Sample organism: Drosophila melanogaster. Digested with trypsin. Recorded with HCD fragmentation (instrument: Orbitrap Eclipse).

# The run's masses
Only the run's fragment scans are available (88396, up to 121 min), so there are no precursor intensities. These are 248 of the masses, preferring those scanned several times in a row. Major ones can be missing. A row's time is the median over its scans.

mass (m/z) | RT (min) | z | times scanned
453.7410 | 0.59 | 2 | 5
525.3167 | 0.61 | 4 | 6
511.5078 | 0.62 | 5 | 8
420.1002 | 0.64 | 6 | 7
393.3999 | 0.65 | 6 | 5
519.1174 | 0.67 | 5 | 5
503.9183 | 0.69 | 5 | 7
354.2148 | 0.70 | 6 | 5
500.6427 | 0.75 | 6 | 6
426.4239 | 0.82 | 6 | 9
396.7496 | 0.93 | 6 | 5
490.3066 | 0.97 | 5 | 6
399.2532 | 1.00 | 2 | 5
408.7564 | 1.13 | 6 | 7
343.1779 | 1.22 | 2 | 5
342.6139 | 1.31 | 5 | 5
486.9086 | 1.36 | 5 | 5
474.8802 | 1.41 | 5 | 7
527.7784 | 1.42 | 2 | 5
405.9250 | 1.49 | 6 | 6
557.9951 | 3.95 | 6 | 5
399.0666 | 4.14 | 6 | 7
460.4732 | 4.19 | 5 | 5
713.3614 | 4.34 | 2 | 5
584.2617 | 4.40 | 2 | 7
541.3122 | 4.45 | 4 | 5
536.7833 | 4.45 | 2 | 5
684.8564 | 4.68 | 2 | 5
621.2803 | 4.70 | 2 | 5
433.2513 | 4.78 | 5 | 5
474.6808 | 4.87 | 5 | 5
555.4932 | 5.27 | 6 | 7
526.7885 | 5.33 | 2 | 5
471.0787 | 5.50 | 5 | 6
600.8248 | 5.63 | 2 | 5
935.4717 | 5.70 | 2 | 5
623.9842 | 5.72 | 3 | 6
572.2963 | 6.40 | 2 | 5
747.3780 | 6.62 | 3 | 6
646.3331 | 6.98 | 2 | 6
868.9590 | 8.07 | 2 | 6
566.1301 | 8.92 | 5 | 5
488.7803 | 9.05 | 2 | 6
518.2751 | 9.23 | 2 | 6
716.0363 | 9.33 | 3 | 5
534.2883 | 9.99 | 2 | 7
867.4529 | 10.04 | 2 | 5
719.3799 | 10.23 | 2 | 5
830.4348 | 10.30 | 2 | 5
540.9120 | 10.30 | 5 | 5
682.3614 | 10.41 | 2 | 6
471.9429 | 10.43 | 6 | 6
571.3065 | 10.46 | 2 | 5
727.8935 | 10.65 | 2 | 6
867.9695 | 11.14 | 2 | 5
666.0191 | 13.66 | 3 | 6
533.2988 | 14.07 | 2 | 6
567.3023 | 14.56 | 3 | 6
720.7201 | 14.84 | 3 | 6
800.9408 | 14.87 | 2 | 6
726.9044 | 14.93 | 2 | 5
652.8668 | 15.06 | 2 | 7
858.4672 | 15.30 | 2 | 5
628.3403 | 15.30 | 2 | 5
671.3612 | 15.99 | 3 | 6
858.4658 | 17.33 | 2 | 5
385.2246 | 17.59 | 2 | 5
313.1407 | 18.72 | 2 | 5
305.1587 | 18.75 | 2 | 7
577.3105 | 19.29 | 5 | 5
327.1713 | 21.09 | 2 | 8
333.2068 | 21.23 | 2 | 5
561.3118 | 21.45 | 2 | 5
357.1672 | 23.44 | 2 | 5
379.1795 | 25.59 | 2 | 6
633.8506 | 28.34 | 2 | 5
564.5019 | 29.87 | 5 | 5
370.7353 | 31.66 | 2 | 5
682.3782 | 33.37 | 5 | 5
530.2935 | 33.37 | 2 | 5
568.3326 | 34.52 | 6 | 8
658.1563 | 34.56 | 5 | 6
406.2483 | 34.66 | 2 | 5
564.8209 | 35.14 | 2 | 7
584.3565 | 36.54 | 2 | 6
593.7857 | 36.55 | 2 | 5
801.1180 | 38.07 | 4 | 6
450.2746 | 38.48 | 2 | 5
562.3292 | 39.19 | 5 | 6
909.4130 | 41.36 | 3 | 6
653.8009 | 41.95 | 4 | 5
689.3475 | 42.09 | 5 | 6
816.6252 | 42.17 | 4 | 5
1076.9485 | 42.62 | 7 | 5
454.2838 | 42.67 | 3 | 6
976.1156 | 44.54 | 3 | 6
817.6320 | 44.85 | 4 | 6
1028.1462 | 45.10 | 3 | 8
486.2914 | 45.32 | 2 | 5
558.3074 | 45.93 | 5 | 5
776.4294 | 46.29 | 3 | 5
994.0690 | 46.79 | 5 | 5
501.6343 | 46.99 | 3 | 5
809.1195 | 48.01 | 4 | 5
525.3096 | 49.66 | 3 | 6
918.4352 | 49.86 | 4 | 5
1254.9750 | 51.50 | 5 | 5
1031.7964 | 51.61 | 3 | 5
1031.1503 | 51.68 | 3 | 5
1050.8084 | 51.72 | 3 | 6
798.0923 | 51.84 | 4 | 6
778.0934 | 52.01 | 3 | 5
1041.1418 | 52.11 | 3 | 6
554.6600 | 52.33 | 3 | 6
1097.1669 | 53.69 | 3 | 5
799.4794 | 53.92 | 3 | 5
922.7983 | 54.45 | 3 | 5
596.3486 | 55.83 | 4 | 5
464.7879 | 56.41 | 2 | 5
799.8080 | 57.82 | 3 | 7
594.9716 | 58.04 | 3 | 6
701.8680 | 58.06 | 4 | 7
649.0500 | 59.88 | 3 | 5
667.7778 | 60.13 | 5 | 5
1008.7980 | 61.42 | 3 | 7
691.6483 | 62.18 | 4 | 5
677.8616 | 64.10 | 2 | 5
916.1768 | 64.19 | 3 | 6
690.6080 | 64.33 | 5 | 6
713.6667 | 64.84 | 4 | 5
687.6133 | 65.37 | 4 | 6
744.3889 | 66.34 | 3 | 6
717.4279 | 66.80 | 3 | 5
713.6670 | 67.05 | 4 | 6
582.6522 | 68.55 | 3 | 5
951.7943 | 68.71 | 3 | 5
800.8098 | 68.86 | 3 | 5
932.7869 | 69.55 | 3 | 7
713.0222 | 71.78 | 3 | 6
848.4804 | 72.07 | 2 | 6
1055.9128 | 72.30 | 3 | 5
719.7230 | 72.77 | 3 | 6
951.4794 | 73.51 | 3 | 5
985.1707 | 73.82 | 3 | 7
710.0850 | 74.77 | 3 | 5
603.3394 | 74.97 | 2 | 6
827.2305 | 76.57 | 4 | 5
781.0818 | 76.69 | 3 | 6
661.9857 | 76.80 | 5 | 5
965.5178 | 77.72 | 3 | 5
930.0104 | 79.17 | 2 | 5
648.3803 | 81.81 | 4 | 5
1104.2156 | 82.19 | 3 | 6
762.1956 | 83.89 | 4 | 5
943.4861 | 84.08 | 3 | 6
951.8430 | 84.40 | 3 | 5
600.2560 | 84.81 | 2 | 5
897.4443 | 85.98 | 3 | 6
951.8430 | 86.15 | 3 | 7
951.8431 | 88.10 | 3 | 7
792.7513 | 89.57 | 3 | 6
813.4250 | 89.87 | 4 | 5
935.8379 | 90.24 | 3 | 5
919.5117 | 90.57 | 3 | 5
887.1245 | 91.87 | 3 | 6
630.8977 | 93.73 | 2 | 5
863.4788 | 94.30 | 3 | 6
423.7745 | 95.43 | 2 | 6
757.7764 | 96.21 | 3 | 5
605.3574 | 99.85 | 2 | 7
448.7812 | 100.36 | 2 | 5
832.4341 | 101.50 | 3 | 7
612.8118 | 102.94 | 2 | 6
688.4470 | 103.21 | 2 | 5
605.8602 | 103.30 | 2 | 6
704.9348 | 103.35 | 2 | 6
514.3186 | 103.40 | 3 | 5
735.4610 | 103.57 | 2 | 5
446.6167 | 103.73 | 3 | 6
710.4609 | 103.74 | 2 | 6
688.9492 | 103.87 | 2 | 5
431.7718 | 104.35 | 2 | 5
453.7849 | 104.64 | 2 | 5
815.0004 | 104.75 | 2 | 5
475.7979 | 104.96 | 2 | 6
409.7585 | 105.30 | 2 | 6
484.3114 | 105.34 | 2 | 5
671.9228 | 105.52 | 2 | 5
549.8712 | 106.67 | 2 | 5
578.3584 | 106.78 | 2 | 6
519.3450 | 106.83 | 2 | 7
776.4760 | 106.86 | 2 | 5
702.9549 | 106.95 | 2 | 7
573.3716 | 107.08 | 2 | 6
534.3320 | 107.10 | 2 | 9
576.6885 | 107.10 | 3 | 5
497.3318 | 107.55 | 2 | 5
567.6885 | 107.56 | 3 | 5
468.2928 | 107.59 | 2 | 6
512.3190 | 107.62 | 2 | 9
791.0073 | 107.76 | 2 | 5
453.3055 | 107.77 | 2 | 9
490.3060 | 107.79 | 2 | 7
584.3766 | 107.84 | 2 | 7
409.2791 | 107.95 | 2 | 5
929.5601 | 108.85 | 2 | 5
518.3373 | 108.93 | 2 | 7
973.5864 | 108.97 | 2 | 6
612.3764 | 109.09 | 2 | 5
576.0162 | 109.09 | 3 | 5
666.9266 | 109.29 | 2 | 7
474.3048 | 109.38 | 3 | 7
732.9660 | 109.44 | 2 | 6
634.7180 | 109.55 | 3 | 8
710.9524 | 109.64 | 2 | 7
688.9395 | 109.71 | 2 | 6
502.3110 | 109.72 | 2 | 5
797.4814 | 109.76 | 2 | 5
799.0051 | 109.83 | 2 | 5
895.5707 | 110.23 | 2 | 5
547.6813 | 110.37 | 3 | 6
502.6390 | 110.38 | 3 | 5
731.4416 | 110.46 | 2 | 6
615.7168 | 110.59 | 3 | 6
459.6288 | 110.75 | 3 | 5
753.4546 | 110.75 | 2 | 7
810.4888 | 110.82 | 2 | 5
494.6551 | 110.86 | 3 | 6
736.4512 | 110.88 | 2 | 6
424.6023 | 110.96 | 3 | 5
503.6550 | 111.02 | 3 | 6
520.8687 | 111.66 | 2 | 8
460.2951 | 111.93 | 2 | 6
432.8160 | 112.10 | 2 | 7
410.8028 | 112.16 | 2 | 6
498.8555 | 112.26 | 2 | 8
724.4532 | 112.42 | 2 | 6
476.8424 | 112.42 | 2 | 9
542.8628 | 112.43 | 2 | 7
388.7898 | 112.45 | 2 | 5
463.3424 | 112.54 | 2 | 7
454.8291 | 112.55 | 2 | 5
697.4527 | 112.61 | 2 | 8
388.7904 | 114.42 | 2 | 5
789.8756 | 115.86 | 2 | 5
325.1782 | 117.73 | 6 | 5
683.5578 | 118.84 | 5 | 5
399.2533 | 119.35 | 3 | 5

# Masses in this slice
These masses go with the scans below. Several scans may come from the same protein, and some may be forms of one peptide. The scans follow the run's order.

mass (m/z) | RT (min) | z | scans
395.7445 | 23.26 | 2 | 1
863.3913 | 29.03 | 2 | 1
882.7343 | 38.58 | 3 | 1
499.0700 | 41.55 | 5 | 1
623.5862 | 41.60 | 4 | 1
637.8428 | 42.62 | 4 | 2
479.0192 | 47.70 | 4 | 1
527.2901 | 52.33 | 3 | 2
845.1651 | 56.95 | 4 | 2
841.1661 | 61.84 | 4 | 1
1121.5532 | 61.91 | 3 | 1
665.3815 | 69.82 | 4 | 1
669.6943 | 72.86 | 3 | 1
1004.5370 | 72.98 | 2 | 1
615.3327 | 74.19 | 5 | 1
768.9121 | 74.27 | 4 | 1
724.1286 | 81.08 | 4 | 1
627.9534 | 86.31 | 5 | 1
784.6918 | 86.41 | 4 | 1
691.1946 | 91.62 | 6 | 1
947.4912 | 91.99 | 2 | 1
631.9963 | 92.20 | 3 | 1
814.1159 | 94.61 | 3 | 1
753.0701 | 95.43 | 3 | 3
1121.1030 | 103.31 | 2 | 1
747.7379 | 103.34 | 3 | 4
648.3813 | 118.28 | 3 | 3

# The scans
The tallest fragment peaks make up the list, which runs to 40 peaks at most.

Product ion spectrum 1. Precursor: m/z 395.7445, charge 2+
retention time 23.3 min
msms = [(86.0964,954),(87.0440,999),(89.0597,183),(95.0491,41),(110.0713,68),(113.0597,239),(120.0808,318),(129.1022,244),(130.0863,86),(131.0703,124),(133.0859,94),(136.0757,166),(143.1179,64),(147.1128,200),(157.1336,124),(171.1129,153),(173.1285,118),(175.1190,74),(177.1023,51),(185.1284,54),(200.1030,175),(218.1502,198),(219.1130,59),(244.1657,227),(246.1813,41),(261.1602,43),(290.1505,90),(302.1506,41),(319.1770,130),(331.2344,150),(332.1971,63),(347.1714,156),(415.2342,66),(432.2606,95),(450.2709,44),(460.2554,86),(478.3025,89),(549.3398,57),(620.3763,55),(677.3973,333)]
Fragment assignments: 147.1128 = y1 +K; 218.1502 = y2 +A; 331.2344 = y3 +L; 478.3025 = y4 +F; 549.3398 = y5 +A; 620.3763 = y6 +A; 677.3973 = y7 +G; 171.1129 = b2 +IG; 460.2554 = b5 +AAF; 129.1022 = y1-H2O; 130.0863 = y1-NH3; 143.1179 = a2; 432.2606 = a5; 157.1336 = internal-LA-CO; 185.1284 = internal-LA; 200.1030 = internal-GAA; 219.1130 = internal-AF; 261.1602 = internal-FL; 290.1505 = internal-AAF; 332.1971 = internal-AFL; 347.1714 = internal-GAAF; 86.0964 = imm L/I; 120.0808 = imm F
Candidate: IGAAFLAK (0.99)

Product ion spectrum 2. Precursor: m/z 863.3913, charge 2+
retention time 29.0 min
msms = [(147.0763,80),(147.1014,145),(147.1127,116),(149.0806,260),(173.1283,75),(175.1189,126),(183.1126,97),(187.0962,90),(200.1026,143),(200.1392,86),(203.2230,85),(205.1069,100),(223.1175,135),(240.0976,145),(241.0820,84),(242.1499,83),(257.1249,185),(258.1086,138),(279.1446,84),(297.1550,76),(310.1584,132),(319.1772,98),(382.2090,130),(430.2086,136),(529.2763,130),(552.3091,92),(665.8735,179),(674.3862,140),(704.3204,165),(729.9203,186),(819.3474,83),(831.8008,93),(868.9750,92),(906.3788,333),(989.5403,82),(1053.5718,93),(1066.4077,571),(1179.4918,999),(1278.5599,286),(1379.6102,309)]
Fragment assignments: 175.1189 = y1 +R; 704.3204 = y6; 819.3474 = y7 +D; 906.3788 = y8 +S; 1066.4077 = y9 +C(cam); 1179.4918 = y10 +L; 1278.5599 = y11 +V; 1379.6102 = y12 +T; 200.1026 = b3 +AGA; 430.2086 = b5-H2O; 529.2763 = b6-H2O
Candidate: AGAFTVLC(cam)SDEEEAAR (0.99)

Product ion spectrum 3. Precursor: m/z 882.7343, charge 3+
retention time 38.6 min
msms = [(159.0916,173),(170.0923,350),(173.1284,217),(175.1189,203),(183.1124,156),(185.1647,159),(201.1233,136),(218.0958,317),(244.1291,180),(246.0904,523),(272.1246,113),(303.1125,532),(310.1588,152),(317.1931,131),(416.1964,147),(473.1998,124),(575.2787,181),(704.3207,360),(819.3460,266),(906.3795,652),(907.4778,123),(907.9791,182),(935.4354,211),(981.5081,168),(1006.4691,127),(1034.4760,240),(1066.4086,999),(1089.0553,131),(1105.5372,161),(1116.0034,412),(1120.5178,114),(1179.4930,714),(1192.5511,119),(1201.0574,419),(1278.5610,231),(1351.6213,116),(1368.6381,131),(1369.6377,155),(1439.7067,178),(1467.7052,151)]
Against scan 2, the neutral mass is about 920.41 Da heavier. Shared peaks include that scan's y1, y6, y7, y8, y9, y10 and y11. Shifted by that mass: that scan's b3 to 1120.5178 (b11 here).
Fragment assignments: 175.1189 = y1 +R; 317.1931 = y3 +AA; 575.2787 = y5 +EE; 704.3207 = y6 +E; 819.3460 = y7 +D; 906.3795 = y8 +S; 1066.4086 = y9 +C(cam); 1179.4930 = y10 +L; 1278.5610 = y11 +V; 1034.4760 = y19++; 1116.0034 = y20++ +Y; 1201.0574 = y22++ +GL; 246.0904 = b2 +NM; 303.1125 = b3 +G; 416.1964 = b4 +L; 1120.5178 = b11; 1368.6381 = b13 +FT; 1467.7052 = b14 +V; 1192.5511 = y22-NH3++; 1351.6213 = b13-NH3; 218.0958 = a2; 1439.7067 = a14; 173.1284 = internal-TV-CO; 183.1124 = internal-TV-H2O; 201.1233 = internal-TV; 272.1246 = internal-EAA; 1369.6377 = b13 13C
Candidate: NMGLYGERAGAFTVLC(cam)SDEEEAAR (0.99)

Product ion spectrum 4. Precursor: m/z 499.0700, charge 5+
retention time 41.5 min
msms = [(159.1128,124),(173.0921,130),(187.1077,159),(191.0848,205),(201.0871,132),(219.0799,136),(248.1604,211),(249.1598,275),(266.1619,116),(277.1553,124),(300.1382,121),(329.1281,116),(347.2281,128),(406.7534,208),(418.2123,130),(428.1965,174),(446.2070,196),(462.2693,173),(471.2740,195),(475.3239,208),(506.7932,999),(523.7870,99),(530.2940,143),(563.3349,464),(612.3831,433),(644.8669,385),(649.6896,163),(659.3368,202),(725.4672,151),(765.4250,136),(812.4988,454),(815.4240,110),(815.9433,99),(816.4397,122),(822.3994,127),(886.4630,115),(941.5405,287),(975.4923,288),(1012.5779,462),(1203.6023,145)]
Fragment assignments: 248.1604 = y2 +TK; 347.2281 = y3 +V; 475.3239 = y4 +K; 159.1128 = y4+++; 612.3831 = y5 +H; 725.4672 = y6 +I; 812.4988 = y7 +S; 406.7534 = y7++; 941.5405 = y8 +E; 471.2740 = y8++; 1012.5779 = y9 +A; 506.7932 = y9++; 563.3349 = y10++ +L; 644.8669 = y11++ +Y; 815.9433 = y14++ +NVE; 649.6896 = y17+++ +TSK; 187.1077 = b2 +VS; 446.2070 = b5 +MAG; 975.4923 = b10; 1203.6023 = b12 +VE; 462.2693 = y8-H2O++; 300.1382 = b3-H2O; 428.1965 = b5-H2O; 418.2123 = a5; 173.0921 = internal-AE-CO; 191.0848 = internal-SM-CO; 201.0871 = internal-AE; 219.0799 = internal-SM; 249.1598 = internal-YL-CO; 266.1619 = internal-HK; 277.1553 = internal-YL; 816.4397 = y14++ 13C
Candidate: VSMAGVTSKNVEYLAESIHKVTK (0.99)

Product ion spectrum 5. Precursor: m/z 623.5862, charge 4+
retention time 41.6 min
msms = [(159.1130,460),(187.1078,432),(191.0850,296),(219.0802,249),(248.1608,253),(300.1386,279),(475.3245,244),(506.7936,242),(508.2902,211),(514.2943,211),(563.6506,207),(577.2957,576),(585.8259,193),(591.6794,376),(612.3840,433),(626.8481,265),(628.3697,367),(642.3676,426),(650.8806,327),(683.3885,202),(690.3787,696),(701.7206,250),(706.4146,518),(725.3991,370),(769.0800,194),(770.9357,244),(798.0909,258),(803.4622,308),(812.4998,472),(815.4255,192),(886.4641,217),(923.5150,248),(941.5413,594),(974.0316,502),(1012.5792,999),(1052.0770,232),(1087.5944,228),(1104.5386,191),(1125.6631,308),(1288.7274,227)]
The same neutral mass as scan 4, at another charge and at about the same time. The peaks in common include scan 4's y2, y4, y4+++, y5, y7, y8, y9 and y9++.
Fragment assignments: 248.1608 = y2 +TK; 475.3245 = y4 +KV; 159.1130 = y4+++; 612.3840 = y5 +H; 812.4998 = y7 +SI; 941.5413 = y8 +E; 1012.5792 = y9 +A; 506.7936 = y9++; 1125.6631 = y10 +L; 1288.7274 = y11 +Y; 923.5150 = y16++; 974.0316 = y17++ +T; 1052.0770 = y19++ +GV; 701.7206 = y19+++; 1087.5944 = y20++ +A; 725.3991 = y20+++; 769.0800 = y21+++ +M; 798.0909 = y22+++ +S; 187.1078 = b2 +VS; 300.1386 = b3-H2O; 191.0850 = internal-SM-CO; 219.0802 = internal-SM
Candidate: VSMAGVTSKNVEYLAESIHKVTK (0.99)

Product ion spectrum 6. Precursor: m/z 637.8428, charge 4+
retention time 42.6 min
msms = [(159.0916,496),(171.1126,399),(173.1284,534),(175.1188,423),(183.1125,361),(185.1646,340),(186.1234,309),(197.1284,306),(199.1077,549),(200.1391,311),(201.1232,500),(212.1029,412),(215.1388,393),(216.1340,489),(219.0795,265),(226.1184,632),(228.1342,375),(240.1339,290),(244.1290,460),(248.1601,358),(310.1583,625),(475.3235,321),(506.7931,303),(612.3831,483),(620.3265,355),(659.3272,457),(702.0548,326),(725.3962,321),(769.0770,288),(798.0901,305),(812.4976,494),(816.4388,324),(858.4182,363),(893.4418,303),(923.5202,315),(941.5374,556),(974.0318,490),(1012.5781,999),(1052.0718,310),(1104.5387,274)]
Against scan 5, this peptide measures about 57.03 Da heavier. Recurring here: that scan's y8, y9, y9++, y17++, y19++, y20+++, y21+++ and y22+++. Moved by the same mass: that scan's b2 to 244.1290.
Fragment assignments: 248.1601 = y2 +TK; 475.3235 = y4 +KV; 612.3831 = y5 +H; 812.4976 = y7 +SI; 941.5374 = y8 +E; 1012.5781 = y9 +A; 506.7931 = y9++; 974.0318 = y17++; 1052.0718 = y19++ +GV; 725.3962 = y20+++ +A; 769.0770 = y21+++ +M; 798.0901 = y22+++ +S; 244.1290 = b2 +(cam)-VS; 226.1184 = b2-H2O; 216.1340 = a2; 173.1284 = internal-VT-CO; 183.1125 = internal-VT-H2O; 201.1232 = internal-VT; 219.0795 = internal-SM; 228.1342 = internal-AGV
Candidate: (cam)-VSMAGVTSKNVEYLAESIHKVTK (0.75)

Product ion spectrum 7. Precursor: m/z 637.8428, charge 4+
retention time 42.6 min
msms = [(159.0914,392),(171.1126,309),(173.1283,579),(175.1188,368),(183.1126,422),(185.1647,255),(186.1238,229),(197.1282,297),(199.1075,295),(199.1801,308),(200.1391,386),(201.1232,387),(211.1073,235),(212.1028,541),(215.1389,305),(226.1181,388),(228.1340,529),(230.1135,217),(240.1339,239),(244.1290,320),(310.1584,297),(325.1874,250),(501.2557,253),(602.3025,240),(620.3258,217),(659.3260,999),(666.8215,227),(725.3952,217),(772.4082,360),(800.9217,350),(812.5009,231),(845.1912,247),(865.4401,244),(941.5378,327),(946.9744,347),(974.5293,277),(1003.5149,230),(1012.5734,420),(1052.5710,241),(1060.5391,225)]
Fragment assignments: 812.5009 = y7; 941.5378 = y8 +E; 1012.5734 = y9 +A; 725.3952 = y20+++; 244.1290 = b2 +(cam)-VS; 602.3025 = b6; 226.1181 = b2-H2O
Candidate: (cam)-VSMAGVTSKNVEYLAESIHKVTK (0.35)

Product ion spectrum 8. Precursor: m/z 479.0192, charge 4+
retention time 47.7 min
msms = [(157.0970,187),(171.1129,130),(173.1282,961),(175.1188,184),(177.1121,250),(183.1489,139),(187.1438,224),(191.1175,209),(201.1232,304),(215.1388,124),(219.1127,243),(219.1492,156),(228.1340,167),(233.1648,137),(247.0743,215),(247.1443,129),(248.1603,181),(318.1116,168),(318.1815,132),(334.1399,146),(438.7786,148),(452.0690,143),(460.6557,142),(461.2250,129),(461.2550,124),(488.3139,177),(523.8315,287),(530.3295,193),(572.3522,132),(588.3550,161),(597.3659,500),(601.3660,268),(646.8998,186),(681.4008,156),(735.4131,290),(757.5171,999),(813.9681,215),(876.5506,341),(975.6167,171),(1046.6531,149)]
Fragment assignments: 248.1603 = y2 +TK; 876.5506 = y8; 438.7786 = y8++; 975.6167 = y9 +V; 488.3139 = y9++; 1046.6531 = y10 +A; 523.8315 = y10++; 597.3659 = y11++ +F; 646.8998 = y12++ +V; 157.0970 = b2 +GV; 588.3550 = y11-H2O++; 228.1340 = internal-AVG; 318.1116 = internal-MDA; 318.1815 = internal-AFV; 334.1399 = internal-DAF
Candidate: GVMDAFVFAVGTKKTITK (0.90)

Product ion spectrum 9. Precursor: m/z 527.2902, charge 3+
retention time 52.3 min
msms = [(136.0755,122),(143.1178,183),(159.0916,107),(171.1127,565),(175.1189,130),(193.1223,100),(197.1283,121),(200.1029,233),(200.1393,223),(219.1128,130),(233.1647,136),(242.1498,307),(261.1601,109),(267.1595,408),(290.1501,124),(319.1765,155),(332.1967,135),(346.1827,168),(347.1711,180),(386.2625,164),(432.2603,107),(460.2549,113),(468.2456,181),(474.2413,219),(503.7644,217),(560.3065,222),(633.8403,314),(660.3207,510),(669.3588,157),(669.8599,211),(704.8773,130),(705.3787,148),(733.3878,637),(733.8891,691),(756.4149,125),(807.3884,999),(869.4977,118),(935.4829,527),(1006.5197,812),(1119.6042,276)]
Fragment assignments: 175.1189 = y1 +R; 346.1827 = y3 +GN; 474.2413 = y4 +Q; 660.3207 = y5 +W; 807.3884 = y6 +F; 935.4829 = y7 +K; 468.2456 = y7++; 1006.5197 = y8 +A; 503.7644 = y8++; 1119.6042 = y9 +L; 560.3065 = y9++; 633.8403 = y10++ +F; 669.3588 = y11++ +A; 704.8773 = y12++ +A; 733.3878 = y13++ +G; 171.1127 = b2 +IG; 242.1498 = b3 +A; 460.2549 = b5 +AF; 143.1178 = a2; 432.2603 = a5; 200.1029 = internal-GAA; 200.1393 = internal-AK; 219.1128 = internal-AF; 233.1647 = internal-FL-CO; 261.1601 = internal-FL; 290.1501 = internal-AAF; 332.1967 = internal-AFL; 347.1711 = internal-GAAF; 159.0916 = imm W; 669.8599 = y11++ 13C; 705.3787 = y12++ 13C; 733.8891 = y13++ 13C
Candidate: IGAAFLAKFWQGNR at M+1 (0.99)

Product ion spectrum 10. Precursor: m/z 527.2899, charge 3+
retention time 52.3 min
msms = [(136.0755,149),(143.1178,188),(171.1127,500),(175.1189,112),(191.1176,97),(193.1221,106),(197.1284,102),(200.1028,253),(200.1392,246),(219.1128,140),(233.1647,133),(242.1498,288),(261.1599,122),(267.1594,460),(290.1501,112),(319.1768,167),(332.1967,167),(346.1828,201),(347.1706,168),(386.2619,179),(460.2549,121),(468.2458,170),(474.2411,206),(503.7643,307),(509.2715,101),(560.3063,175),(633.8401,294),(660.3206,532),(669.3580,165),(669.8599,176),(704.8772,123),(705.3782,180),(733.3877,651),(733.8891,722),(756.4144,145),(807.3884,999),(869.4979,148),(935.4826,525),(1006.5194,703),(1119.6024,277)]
Fragment assignments: 175.1189 = y1 +R; 346.1828 = y3 +GN; 474.2411 = y4 +Q; 660.3206 = y5 +W; 807.3884 = y6 +F; 935.4826 = y7 +K; 468.2458 = y7++; 1006.5194 = y8 +A; 503.7643 = y8++; 1119.6024 = y9 +L; 560.3063 = y9++; 633.8401 = y10++ +F; 669.3580 = y11++ +A; 704.8772 = y12++ +A; 733.3877 = y13++ +G; 171.1127 = b2 +IG; 242.1498 = b3 +A; 460.2549 = b5 +AF; 143.1178 = a2; 191.1176 = internal-AF-CO; 200.1028 = internal-GAA; 200.1392 = internal-AK; 219.1128 = internal-AF; 233.1647 = internal-FL-CO; 261.1599 = internal-FL; 290.1501 = internal-AAF; 332.1967 = internal-AFL; 347.1706 = internal-GAAF; 669.8599 = y11++ 13C; 705.3782 = y12++ 13C; 733.8891 = y13++ 13C
Candidate: IGAAFLAKFWQGNR at M+1 (0.99)

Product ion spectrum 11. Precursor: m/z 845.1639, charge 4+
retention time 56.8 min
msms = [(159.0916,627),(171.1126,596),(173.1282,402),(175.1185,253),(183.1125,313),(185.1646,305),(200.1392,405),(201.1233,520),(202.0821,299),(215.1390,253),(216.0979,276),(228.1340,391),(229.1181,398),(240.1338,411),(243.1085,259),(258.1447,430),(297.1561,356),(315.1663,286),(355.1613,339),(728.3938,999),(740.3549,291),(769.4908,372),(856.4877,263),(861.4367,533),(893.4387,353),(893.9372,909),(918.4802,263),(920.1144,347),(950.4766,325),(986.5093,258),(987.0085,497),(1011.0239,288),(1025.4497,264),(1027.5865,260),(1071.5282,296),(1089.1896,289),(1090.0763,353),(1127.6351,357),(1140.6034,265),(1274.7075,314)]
Fragment assignments: 728.3938 = y6; 856.4877 = y7 +K; 1127.6351 = y10 +TGL; 1274.7075 = y11 +F; 893.4387 = y15++; 171.1126 = b2 +LG; 258.1447 = b3 +S; 1025.4497 = b9; 740.3549 = b13++; 861.4367 = y15-CH4SO++; 240.1338 = b3-H2O; 355.1613 = internal-PEQ; 159.0916 = imm W
Candidate: LGSSQNWDHIVNQIGM(ox)FC(cam)FTGLKPEQVQK (0.90)

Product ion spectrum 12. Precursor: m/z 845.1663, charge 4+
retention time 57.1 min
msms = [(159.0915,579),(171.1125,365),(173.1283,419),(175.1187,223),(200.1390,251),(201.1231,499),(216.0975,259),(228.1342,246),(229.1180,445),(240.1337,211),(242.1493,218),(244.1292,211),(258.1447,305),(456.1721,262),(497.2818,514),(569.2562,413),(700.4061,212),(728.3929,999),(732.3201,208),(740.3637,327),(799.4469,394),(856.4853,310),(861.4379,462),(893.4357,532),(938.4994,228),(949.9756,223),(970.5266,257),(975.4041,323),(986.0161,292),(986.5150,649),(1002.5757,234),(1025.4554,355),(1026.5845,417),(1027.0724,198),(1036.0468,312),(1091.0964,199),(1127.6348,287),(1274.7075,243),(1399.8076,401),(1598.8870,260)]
The same precursor as scan 11 and at about the same time. The peaks in common include scan 11's b2, b3, y6, y7, y10, y11 and y15++.
Fragment assignments: 728.3929 = y6; 856.4853 = y7 +K; 1026.5845 = y9 +GL; 1127.6348 = y10 +T; 1274.7075 = y11 +F; 893.4357 = y15++; 949.9756 = y16++ +I; 171.1125 = b2 +LG; 258.1447 = b3 +S; 861.4379 = y15-CH4SO++; 240.1337 = b3-H2O; 159.0915 = imm W
Candidate: LGSSQNWDHIVNQIGM(ox)FC(cam)FTGLKPEQVQK (0.90)

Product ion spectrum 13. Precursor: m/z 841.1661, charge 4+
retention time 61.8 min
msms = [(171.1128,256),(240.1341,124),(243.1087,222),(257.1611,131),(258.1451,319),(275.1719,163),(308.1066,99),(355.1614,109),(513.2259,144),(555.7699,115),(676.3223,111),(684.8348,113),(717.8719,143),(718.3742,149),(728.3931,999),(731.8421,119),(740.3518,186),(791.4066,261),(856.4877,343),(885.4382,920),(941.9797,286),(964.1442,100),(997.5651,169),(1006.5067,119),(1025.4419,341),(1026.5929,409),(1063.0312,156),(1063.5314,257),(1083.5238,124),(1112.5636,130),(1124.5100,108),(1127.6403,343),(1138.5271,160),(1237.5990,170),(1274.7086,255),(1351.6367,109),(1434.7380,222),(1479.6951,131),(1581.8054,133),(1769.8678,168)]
Relative to scan 11, the neutral mass is about 15.99 Da lighter. Recurring here: scan 11's b2, b3, b9, b13++, y6, y7, y10 and y11. Moved by the same mass, divided by the ion's charge: scan 11's y15++ to 885.4382.
Fragment assignments: 275.1719 = y2 +QK; 728.3931 = y6; 856.4877 = y7 +K; 1026.5929 = y9 +GL; 1127.6403 = y10 +T; 1274.7086 = y11 +F; 1434.7380 = y12 +C(cam); 717.8719 = y12++; 1581.8054 = y13 +F; 791.4066 = y13++; 1769.8678 = y15 +GM; 885.4382 = y15++; 941.9797 = y16++ +I; 1063.0312 = y18++ +NQ; 1112.5636 = y19++ +V; 1083.5238 = y28+++; 171.1128 = b2 +LG; 258.1451 = b3 +S; 1025.4419 = b9; 513.2259 = b9++; 1138.5271 = b10 +I; 1237.5990 = b11 +V; 1351.6367 = b12 +N; 676.3223 = b12++; 1479.6951 = b13 +Q; 740.3518 = b13++; 257.1611 = y2-H2O; 240.1341 = b3-H2O; 731.8421 = b13-NH3++; 243.1087 = internal-QN; 308.1066 = internal-FC(cam); 355.1614 = internal-PEQ; 718.3742 = y12++ 13C; 1063.5314 = y18++ 13C
Candidate: LGSSQNWDHIVNQIGMFC(cam)FTGLKPEQVQK (0.99)

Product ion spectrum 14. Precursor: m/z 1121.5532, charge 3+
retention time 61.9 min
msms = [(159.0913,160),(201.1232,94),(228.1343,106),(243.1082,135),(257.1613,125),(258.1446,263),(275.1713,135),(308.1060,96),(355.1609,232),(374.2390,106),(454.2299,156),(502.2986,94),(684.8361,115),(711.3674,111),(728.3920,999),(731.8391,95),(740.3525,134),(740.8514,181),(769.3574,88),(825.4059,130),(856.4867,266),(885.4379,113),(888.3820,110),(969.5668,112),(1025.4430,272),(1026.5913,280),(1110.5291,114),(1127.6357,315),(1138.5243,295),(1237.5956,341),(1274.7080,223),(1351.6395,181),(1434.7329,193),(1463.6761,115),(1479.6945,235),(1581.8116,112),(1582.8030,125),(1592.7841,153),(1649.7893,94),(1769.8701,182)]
Fragment assignments: 275.1713 = y2 +QK; 374.2390 = y3 +V; 502.2986 = y4 +Q; 728.3920 = y6 +PE; 856.4867 = y7 +K; 969.5668 = y8 +L; 1026.5913 = y9 +G; 1127.6357 = y10 +T; 1274.7080 = y11 +F; 1434.7329 = y12 +C(cam); 1581.8116 = y13 +F; 1769.8701 = y15 +GM; 885.4379 = y15++; 258.1446 = b3 +LGS; 888.3820 = b8; 1025.4430 = b9 +H; 1138.5243 = b10 +I; 1237.5956 = b11 +V; 1351.6395 = b12 +N; 1479.6945 = b13 +Q; 740.3525 = b13++; 1592.7841 = b14 +I; 1649.7893 = b15 +G; 825.4059 = b15++; 257.1613 = y2-H2O; 711.3674 = y6-NH3; 731.8391 = b13-NH3++; 1110.5291 = a10; 228.1343 = internal-QV; 243.1082 = internal-QN; 308.1060 = internal-FC(cam); 355.1609 = internal-PEQ; 454.2299 = internal-PEQV; 159.0913 = imm W; 740.8514 = b13++ 13C; 1582.8030 = y13 13C
Candidate: LGSSQNWDHIVNQIGMFC(cam)FTGLKPEQVQK at M+1 (0.99)

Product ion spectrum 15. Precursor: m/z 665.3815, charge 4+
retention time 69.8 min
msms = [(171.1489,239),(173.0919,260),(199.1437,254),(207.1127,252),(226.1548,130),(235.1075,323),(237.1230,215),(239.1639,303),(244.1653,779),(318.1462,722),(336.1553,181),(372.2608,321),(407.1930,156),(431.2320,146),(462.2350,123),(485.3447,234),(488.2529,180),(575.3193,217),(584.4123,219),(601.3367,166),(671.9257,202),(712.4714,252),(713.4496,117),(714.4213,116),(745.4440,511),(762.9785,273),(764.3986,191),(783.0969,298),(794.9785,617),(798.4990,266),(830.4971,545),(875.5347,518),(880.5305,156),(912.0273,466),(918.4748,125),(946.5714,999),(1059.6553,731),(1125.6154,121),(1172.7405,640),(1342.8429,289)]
Fragment assignments: 1125.6154 = y20++; 783.0969 = y21+++ +P; 199.1437 = b2 +VV; 1059.6553 = b10-NH3; 171.1489 = a2
Candidate: VVLPDLAVLRFGVYEESGKILGQR (0.60)
Probable second peptide in the scan: ATYAVM(ox)GLLIAYQVLKPK/3 at m/z 665.72, with 173.0919 = b2; 244.1653 = y2; 336.1553 = b3; 372.2608 = y3; 407.1930 = b4; 485.3447 = y4; 584.4123 = y5; 712.4714 = y6; 875.5347 = y7; 946.5714 = y8; 1172.7405 = y10; 1342.8429 = y12

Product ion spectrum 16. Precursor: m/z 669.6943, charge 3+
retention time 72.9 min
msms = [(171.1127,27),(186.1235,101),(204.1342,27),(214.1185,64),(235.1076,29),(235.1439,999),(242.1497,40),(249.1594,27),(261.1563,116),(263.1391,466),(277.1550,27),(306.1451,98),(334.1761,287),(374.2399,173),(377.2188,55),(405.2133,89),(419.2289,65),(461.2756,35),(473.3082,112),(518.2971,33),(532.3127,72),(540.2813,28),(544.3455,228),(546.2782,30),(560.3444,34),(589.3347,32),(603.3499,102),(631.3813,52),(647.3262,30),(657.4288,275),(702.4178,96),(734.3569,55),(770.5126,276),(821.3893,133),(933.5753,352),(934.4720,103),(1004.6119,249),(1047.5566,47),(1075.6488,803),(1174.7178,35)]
Fragment assignments: 546.2782 = y4; 647.3262 = y5 +T; 734.3569 = y6 +S; 821.3893 = y7 +S; 934.4720 = y8 +L; 1047.5566 = y9 +L; 214.1185 = b2 +NV; 186.1235 = a2
Candidate: NVISFTGQLLLSSTAWNR (0.90)
Probable second peptide in the scan: YVAAYLLAVLGGK/2 at m/z 669.40, with 204.1342 = y2; 261.1563 = y3; 263.1391 = b2; 334.1761 = b3; 374.2399 = y4; 405.2133 = b4; 473.3082 = y5; 544.3455 = y6; 657.4288 = y7; 770.5126 = y8; 933.5753 = y9; 1004.6119 = y10; 1075.6488 = y11; 1174.7178 = y12

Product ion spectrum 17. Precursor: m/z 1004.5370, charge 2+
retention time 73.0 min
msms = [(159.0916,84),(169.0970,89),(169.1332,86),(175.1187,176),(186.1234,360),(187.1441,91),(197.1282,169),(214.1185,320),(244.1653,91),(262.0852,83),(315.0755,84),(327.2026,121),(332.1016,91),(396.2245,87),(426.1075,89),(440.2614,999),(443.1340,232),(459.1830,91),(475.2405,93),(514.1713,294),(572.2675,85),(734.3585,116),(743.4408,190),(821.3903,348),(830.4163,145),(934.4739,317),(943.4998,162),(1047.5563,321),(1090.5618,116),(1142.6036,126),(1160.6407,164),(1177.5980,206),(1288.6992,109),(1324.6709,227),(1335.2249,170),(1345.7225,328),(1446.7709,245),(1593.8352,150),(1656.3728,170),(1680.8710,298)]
Fragment assignments: 175.1187 = y1 +R; 475.2405 = y3 +WN; 734.3585 = y6 +STA; 821.3903 = y7 +S; 934.4739 = y8 +L; 1047.5563 = y9 +L; 1160.6407 = y10 +L; 1288.6992 = y11 +Q; 1345.7225 = y12 +G; 1446.7709 = y13 +T; 1593.8352 = y14 +F; 1680.8710 = y15 +S; 214.1185 = b2 +NV; 327.2026 = b3 +I; 396.2245 = b4-H2O; 186.1234 = a2; 159.0916 = imm W
Candidate: NVISFTGQLLLSSTAWNR at M+1 (0.99)

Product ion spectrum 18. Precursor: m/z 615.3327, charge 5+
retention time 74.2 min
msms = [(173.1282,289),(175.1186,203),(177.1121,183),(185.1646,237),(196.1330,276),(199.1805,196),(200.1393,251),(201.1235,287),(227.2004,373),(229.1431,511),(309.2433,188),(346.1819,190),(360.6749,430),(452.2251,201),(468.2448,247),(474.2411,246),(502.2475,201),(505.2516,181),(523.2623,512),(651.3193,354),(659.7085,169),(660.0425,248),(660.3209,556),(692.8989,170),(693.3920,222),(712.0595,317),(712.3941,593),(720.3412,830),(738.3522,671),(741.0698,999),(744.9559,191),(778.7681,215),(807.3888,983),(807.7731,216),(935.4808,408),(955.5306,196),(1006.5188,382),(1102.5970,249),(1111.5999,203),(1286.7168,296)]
Fragment assignments: 175.1186 = y1 +R; 346.1819 = y3 +GN; 474.2411 = y4 +Q; 660.3209 = y5 +W; 807.3888 = y6 +F; 935.4808 = y7 +K; 468.2448 = y7++; 1006.5188 = y8 +A; 712.0595 = y20+++; 741.0698 = y21+++ +S; 778.7681 = y22+++ +I; 807.7731 = y23+++ +S; 452.2251 = b4; 523.2623 = b5 +A; 651.3193 = b6 +Q; 738.3522 = b7 +S; 505.2516 = b5-H2O; 720.3412 = b7-H2O; 360.6749 = b7-H2O++; 173.1282 = internal-VT-CO; 200.1393 = internal-AK; 201.1235 = internal-VT; 712.3941 = y20+++ 13C
Candidate: HNVTAQSISGTGALRIGAAFLAKFWQGNR at M+1 (0.90)

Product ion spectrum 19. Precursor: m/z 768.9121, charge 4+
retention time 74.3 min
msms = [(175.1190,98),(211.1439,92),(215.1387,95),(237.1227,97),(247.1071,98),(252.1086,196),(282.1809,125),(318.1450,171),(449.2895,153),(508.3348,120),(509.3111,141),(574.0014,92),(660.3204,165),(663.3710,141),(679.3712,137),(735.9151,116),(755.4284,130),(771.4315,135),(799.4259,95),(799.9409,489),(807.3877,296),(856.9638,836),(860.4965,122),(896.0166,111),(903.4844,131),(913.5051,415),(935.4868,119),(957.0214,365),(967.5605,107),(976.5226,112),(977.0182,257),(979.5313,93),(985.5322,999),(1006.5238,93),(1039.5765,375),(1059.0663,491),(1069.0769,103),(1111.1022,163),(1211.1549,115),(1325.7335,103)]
Fragment assignments: 175.1190 = y1 +R; 660.3204 = y5; 807.3877 = y6 +F; 935.4868 = y7 +K; 1006.5238 = y8 +A; 1111.1022 = y21++; 1211.1549 = y23++ +SI; 252.1086 = b2 +HN; 903.4844 = b19++; 977.0182 = b20++ +F; 1069.0769 = b22++ +LA; 1059.0663 = y20-NH3++
Candidate: HNVTAQSISGTGALRIGAAFLAKFWQGNR at M+1 (0.90)

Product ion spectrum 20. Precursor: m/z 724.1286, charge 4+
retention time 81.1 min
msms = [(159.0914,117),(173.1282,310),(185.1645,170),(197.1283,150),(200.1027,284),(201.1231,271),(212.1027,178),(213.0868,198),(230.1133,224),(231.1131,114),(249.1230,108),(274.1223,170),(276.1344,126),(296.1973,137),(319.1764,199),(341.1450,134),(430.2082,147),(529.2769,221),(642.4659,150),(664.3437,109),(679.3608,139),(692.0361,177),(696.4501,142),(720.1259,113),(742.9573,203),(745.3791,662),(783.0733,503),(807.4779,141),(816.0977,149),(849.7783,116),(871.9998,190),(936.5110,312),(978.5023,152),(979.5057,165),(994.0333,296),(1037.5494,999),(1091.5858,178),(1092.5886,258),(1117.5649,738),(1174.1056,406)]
Fragment assignments: 642.4659 = y5; 742.9573 = y13++; 807.4779 = y14++ +E; 871.9998 = y15++ +E; 994.0333 = y17++ +DE; 1037.5494 = y18++ +S; 692.0361 = y18+++; 1117.5649 = y19++ +C(cam); 745.3791 = y19+++; 1174.1056 = y20++ +L; 783.0733 = y20+++; 816.0977 = y21+++ +V; 849.7783 = y22+++ +T; 200.1027 = b3 +AGA; 430.2082 = b5-H2O; 529.2769 = b6-H2O; 173.1282 = internal-TV-CO; 201.1231 = internal-TV; 231.1131 = internal-FT-H2O; 249.1230 = internal-FT; 274.1223 = internal-LC(cam); 276.1344 = internal-GAF
Candidate: AGAFTVLC(cam)SDEEEAARVMSQVKILIR (0.90)

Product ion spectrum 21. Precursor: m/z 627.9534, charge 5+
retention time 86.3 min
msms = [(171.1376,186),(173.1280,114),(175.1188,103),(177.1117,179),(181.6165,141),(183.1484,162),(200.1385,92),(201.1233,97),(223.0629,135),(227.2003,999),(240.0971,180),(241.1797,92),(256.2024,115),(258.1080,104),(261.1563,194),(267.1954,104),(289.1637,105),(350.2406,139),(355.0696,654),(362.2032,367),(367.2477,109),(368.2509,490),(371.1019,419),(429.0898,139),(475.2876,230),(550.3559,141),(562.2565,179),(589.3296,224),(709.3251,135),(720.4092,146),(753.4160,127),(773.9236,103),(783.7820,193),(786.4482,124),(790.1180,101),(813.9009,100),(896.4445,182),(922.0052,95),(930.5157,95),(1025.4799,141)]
Fragment assignments: 261.1563 = y2 +NK; 362.2032 = y3 +T; 475.2876 = y4 +I; 589.3296 = y5 +N; 896.4445 = y8 +GSY; 1025.4799 = y9 +E; 922.0052 = y17++; 258.1080 = b2 +EQ; 240.0971 = b2-H2O
Candidate: EQPLKEITQLIHAIKVGLVEGSYNITNK (0.90)

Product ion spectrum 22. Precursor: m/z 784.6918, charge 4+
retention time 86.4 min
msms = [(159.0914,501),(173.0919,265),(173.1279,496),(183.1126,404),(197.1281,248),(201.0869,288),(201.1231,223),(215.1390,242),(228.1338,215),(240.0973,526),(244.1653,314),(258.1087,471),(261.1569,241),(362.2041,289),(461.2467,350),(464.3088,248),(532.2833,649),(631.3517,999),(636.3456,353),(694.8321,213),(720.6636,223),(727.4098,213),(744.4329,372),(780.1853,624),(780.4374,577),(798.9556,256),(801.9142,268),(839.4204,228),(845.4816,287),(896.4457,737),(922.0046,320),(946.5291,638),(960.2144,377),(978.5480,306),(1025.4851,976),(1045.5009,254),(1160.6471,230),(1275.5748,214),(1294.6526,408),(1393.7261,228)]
The same neutral mass as scan 21, in a different charge state and at about the same time. Shared peaks include scan 21's b2, y2, y3, y8, y9 and y17++.
Fragment assignments: 261.1569 = y2 +NK; 362.2041 = y3 +T; 839.4204 = y7; 896.4457 = y8 +G; 1025.4851 = y9 +E; 1294.6526 = y12 +GLV; 1393.7261 = y13 +V; 922.0046 = y17++; 978.5480 = y18++ +I; 960.2144 = y26+++; 258.1087 = b2 +EQ; 173.0919 = y3-NH3++; 240.0973 = b2-H2O; 798.9556 = b14-H2O++; 780.1853 = p-H2O++++; 780.4374 = p-NH3++++; 197.1281 = internal-IT-H2O; 215.1390 = internal-IT; 228.1338 = internal-NI
Candidate: EQPLKEITQLIHAIKVGLVEGSYNITNK (0.90)

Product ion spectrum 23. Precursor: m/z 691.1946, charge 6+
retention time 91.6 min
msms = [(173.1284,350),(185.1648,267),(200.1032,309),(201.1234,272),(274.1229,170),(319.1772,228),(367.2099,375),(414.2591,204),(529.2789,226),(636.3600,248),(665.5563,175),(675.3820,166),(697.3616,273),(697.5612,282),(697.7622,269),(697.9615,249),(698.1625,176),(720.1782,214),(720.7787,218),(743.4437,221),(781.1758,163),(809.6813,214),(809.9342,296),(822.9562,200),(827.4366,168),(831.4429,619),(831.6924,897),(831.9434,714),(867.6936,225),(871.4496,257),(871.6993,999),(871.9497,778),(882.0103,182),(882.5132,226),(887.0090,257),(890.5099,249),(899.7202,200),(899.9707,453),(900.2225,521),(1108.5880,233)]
Fragment assignments: 636.3600 = y6; 367.2099 = y7++ +P; 882.0103 = y16++; 200.1032 = b3 +AGA; 529.2789 = b6-H2O; 882.5132 = y16++ 13C
Candidate: AGAFTVLC(cam)SDEEEAARVMSQVKILIRGLYSNPPVHGAR (0.60)

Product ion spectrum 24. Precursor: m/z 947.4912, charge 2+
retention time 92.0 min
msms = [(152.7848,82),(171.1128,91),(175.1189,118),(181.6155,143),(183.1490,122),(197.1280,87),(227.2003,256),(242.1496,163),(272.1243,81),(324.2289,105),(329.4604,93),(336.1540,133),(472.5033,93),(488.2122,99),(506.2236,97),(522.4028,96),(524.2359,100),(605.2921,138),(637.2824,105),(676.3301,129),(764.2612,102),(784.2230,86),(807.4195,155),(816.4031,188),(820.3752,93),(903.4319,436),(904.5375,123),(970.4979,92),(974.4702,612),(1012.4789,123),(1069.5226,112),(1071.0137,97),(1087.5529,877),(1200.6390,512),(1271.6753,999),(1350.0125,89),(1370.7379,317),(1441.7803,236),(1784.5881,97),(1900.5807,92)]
Fragment assignments: 175.1189 = y1 +R; 816.4031 = y6; 903.4319 = y7 +S; 974.4702 = y8 +A; 1087.5529 = y9 +I; 1200.6390 = y10 +I; 1271.6753 = y11 +A; 1370.7379 = y12 +V; 1441.7803 = y13 +A; 524.2359 = b5; 807.4195 = b8 +VAI; 272.1243 = b3-H2O; 506.2236 = b5-H2O; 605.2921 = b6-H2O; 676.3301 = b7-H2O; 171.1128 = internal-AV; 242.1496 = internal-AVA; 336.1540 = internal-TYA
Candidate: TSTYAVAIIASAFFFER (0.99)

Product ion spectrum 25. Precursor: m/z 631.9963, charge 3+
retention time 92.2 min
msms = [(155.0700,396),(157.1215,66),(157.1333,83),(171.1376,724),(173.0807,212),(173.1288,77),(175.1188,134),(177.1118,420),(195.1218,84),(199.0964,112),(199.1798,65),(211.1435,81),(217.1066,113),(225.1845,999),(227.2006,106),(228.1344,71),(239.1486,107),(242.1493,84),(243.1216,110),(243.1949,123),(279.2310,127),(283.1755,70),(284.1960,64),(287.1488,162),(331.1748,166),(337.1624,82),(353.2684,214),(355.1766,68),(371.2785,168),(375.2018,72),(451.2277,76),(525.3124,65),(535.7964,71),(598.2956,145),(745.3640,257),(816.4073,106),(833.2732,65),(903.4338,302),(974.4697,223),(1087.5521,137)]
Same neutral mass as scan 24, at another charge and at about the same time. Recurring here: scan 24's y1, y6, y7, y8 and y9.
Fragment assignments: 175.1188 = y1 +R; 451.2277 = y3 +FE; 598.2956 = y4 +F; 745.3640 = y5 +F; 816.4073 = y6 +A; 903.4338 = y7 +S; 974.4697 = y8 +A; 1087.5521 = y9 +I; 242.1493 = internal-AVA; 284.1960 = internal-VAI
Candidate: TSTYAVAIIASAFFFER (0.99)

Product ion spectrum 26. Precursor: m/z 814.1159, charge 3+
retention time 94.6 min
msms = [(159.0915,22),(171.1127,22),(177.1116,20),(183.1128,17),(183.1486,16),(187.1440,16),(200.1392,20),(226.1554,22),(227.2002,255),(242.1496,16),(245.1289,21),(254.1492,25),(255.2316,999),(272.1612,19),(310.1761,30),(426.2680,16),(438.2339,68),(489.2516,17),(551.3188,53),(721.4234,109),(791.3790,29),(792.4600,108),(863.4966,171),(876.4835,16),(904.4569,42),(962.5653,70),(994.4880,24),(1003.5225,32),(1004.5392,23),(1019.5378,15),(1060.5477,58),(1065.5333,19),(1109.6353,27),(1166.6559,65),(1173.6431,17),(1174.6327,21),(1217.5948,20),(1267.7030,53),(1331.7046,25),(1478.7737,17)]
Fragment assignments: 310.1761 = y2 +YK; 438.2339 = y4 +GA; 551.3188 = y5 +I; 721.4234 = y7 +GL; 792.4600 = y8 +A; 863.4966 = y9 +A; 962.5653 = y10 +V; 1109.6353 = y11 +F; 1166.6559 = y12 +G; 1267.7030 = y13 +T; 200.1392 = b2 +AK; 791.3790 = b7; 904.4569 = b8 +L; 1003.5225 = b9 +V; 1060.5477 = b10 +G; 1173.6431 = b11 +I; 1331.7046 = b13 +TG; 1478.7737 = b14 +F; 183.1128 = b2-NH3; 242.1496 = internal-VAA; 254.1492 = internal-GIT-H2O; 272.1612 = internal-GIT; 489.2516 = internal-PFML
Candidate: AKESPFMLVGITGFVAAGLIGAYK (0.99)

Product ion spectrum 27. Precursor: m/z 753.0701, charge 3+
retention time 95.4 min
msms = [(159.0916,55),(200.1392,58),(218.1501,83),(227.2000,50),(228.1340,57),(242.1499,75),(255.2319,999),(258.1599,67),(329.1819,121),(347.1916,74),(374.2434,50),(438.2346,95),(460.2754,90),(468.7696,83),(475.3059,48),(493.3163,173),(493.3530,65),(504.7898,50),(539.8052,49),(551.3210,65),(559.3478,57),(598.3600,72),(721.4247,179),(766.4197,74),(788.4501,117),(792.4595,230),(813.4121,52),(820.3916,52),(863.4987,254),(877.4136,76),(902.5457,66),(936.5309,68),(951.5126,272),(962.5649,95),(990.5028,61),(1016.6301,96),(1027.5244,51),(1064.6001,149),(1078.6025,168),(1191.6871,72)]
Relative to scan 26, the neutral mass is about 183.14 Da lighter. Shared peaks include that scan's y4, y5, y7, y8, y9 and y10. Moved by the same mass: that scan's b9 to 820.3916 (b7 here), b10 to 877.4136 (b8 here), b11 to 990.5028 (b9 here).
Fragment assignments: 438.2346 = y4; 551.3210 = y5 +I; 721.4247 = y7 +GL; 792.4595 = y8 +A; 863.4987 = y9 +A; 962.5649 = y10 +V; 820.3916 = b7; 877.4136 = b8 +G; 990.5028 = b9 +I; 813.4121 = b8-CH4SO; 242.1499 = internal-VAA; 329.1819 = internal-GITG
Candidate: ESPFM(ox)LVGITGFVAAGLIGAYK (0.90)

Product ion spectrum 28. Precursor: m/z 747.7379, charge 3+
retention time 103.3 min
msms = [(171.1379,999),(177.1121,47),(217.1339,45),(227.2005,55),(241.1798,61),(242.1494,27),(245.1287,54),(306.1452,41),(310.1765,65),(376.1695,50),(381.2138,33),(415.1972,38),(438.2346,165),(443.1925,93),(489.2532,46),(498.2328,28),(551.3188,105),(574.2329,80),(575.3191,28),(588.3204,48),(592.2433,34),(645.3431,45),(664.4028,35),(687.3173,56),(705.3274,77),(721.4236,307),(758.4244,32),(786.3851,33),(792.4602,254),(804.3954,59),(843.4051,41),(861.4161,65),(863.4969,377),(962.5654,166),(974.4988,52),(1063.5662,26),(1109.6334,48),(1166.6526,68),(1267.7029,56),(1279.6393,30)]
Relative to scan 27, this peptide measures about 16.00 Da lighter. Shared peaks include scan 27's y4, y5, y7, y8, y9 and y10. Shifted by that mass: that scan's b7 to 804.3954, b8 to 861.4161, b9 to 974.4988.
Fragment assignments: 310.1765 = y2 +YK; 381.2138 = y3 +A; 438.2346 = y4 +G; 551.3188 = y5 +I; 664.4028 = y6 +L; 721.4236 = y7 +G; 792.4602 = y8 +A; 863.4969 = y9 +A; 962.5654 = y10 +V; 1109.6334 = y11 +F; 1166.6526 = y12 +G; 1267.7029 = y13 +T; 592.2433 = b5; 705.3274 = b6 +L; 804.3954 = b7 +V; 861.4161 = b8 +G; 974.4988 = b9 +I; 1279.6393 = b12 +TGF; 575.3191 = y12-NH3++; 443.1925 = b4-H2O; 574.2329 = b5-H2O; 687.3173 = b6-H2O; 786.3851 = b7-H2O; 843.4051 = b8-H2O; 217.1339 = internal-PF-CO; 242.1494 = internal-VAA; 245.1287 = internal-PF; 306.1452 = internal-TGF; 376.1695 = internal-PFM; 489.2532 = internal-PFML; 588.3204 = internal-PFMLV; 645.3431 = internal-PFMLVG
Candidate: ESPFMLVGITGFVAAGLIGAYK (0.99)

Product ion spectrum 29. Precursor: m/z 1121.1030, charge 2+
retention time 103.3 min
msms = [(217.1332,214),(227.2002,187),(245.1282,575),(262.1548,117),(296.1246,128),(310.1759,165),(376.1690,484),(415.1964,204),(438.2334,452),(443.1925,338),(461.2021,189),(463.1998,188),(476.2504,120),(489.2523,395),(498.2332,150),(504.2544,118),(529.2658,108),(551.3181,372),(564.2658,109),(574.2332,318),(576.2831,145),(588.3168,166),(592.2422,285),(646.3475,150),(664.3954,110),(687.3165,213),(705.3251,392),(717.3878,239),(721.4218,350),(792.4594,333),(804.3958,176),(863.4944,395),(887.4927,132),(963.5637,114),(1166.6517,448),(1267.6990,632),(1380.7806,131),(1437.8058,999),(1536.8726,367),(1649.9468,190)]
The same neutral mass as scan 28, in a different charge state and at about the same time. The peaks in common include scan 28's y4, y5, y6, y7, y8, y9, y12 and y13.
Fragment assignments: 310.1759 = y2 +YK; 438.2334 = y4 +GA; 551.3181 = y5 +I; 664.3954 = y6 +L; 721.4218 = y7 +G; 792.4594 = y8 +A; 863.4944 = y9 +A; 1166.6517 = y12 +GFV; 1267.6990 = y13 +T; 1380.7806 = y14 +I; 1437.8058 = y15 +G; 1536.8726 = y16 +V; 1649.9468 = y17 +L; 461.2021 = b4; 592.2422 = b5 +M; 705.3251 = b6 +L; 804.3958 = b7 +V; 296.1246 = b3-H2O; 443.1925 = b4-H2O; 574.2332 = b5-H2O; 687.3165 = b6-H2O; 217.1332 = internal-PF-CO; 245.1282 = internal-PF; 376.1690 = internal-PFM; 463.1998 = internal-SPFM; 489.2523 = internal-PFML; 588.3168 = internal-PFMLV
Candidate: ESPFMLVGITGFVAAGLIGAYK (0.99)

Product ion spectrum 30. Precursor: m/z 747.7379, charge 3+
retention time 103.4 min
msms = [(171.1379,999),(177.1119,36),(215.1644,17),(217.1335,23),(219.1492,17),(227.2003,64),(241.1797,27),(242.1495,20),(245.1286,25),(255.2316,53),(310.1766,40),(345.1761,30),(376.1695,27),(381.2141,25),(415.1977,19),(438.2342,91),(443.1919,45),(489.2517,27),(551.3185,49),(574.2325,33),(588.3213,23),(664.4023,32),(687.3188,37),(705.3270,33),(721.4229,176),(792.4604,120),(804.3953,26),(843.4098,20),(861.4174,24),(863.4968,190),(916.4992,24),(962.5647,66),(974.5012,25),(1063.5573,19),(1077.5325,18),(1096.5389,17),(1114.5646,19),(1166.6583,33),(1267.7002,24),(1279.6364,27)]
The same precursor as scan 28 and at about the same time. Shared peaks include scan 28's y5, y6, y7, y8, y9, y10, y12 and y13.
Fragment assignments: 310.1766 = y2 +YK; 381.2141 = y3 +A; 438.2342 = y4 +G; 551.3185 = y5 +I; 664.4023 = y6 +L; 721.4229 = y7 +G; 792.4604 = y8 +A; 863.4968 = y9 +A; 962.5647 = y10 +V; 1166.6583 = y12 +GF; 1267.7002 = y13 +T; 705.3270 = b6; 804.3953 = b7 +V; 861.4174 = b8 +G; 974.5012 = b9 +I; 1279.6364 = b12 +TGF; 443.1919 = b4-H2O; 574.2325 = b5-H2O; 687.3188 = b6-H2O; 843.4098 = b8-H2O; 1114.5646 = b11-H2O; 217.1335 = internal-PF-CO; 242.1495 = internal-VAA; 245.1286 = internal-PF; 376.1695 = internal-PFM; 489.2517 = internal-PFML; 588.3213 = internal-PFMLV
Candidate: ESPFMLVGITGFVAAGLIGAYK (0.99)

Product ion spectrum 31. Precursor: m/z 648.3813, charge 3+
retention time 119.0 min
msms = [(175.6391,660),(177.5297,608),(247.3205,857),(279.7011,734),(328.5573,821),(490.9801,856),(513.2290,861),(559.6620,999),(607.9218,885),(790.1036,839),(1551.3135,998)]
Fragment assignments: no ion series assigned
Candidate: no confident match

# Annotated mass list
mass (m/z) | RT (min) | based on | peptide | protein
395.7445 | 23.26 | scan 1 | IGAAFLAK | Got2-RA
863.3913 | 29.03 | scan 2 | AGAFTVLC(cam)SDEEEAAR | Got2-RA
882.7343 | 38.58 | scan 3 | NMGLYGERAGAFTVLC(cam)SDEEEAAR | Got2-RA
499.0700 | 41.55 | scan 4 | VSMAGVTSKNVEYLAESIHKVTK | Got2-RA
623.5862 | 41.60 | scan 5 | VSMAGVTSKNVEYLAESIHKVTK | Got2-RA
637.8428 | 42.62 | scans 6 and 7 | (cam)-VSMAGVTSKNVEYLAESIHKVTK (uncertain) | Got2-RA, if the peptide is right
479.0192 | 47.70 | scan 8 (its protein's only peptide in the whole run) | GVMDAFVFAVGTKKTITK | PAT complex subunit CCDC47 (Q8SZL8) (rests on one peptide)
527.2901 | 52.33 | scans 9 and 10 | IGAAFLAKFWQGNR at M+1 | Got2-RA
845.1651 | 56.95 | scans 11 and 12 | LGSSQNWDHIVNQIGM(ox)FC(cam)FTGLKPEQVQK | Got2-RA
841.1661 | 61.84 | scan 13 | LGSSQNWDHIVNQIGMFC(cam)FTGLKPEQVQK | Got2-RA
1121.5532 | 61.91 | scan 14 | LGSSQNWDHIVNQIGMFC(cam)FTGLKPEQVQK at M+1 | Got2-RA
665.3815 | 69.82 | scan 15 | VVLPDLAVLRFGVYEESGKILGQR (uncertain) | norpA, if the peptide is right
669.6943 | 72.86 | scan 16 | NVISFTGQLLLSSTAWNR | Cpes
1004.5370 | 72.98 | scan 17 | NVISFTGQLLLSSTAWNR at M+1 | Cpes
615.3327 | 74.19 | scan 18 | HNVTAQSISGTGALRIGAAFLAKFWQGNR at M+1 | Got2-RA
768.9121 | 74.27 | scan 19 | HNVTAQSISGTGALRIGAAFLAKFWQGNR at M+1 | Got2-RA
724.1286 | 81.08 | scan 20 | AGAFTVLC(cam)SDEEEAARVMSQVKILIR | Got2-RA
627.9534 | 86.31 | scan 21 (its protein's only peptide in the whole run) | EQPLKEITQLIHAIKVGLVEGSYNITNK | eIF2Bbeta (rests on one peptide)
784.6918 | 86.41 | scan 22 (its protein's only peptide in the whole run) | EQPLKEITQLIHAIKVGLVEGSYNITNK | eIF2Bbeta (rests on one peptide)
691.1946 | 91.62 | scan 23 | AGAFTVLC(cam)SDEEEAARVMSQVKILIRGLYSNPPVHGAR (uncertain) | Got2-RA, if the peptide is right
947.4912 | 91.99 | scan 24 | TSTYAVAIIASAFFFER | ox
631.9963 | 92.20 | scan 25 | TSTYAVAIIASAFFFER | ox
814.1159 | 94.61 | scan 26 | AKESPFMLVGITGFVAAGLIGAYK | FI02890p (B5RIK2)
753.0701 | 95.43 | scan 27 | ESPFM(ox)LVGITGFVAAGLIGAYK | FI02890p (B5RIK2)
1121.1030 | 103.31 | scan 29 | ESPFMLVGITGFVAAGLIGAYK | FI02890p (B5RIK2)
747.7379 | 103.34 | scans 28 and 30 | ESPFMLVGITGFVAAGLIGAYK | FI02890p (B5RIK2)
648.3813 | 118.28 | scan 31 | not assigned | -

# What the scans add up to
- Scans 1, 2, 3, 4, 5, 9, 10, 11, 12, 13, 14, 18, 19 and 20: 8 peptides of Aspartate aminotransferase (Got2-RA, H5V866). These scans cover residues 127-155, 282-315, 367-395 and 410-432 of its 432 residues. Scans 6, 7 and 23 may belong here too.
- Scans 26, 27, 28, 29 and 30: 2 peptides of FI02890p (CG17734-RB, B5RIK2). These scans cover residues 57-80 of its 129 residues.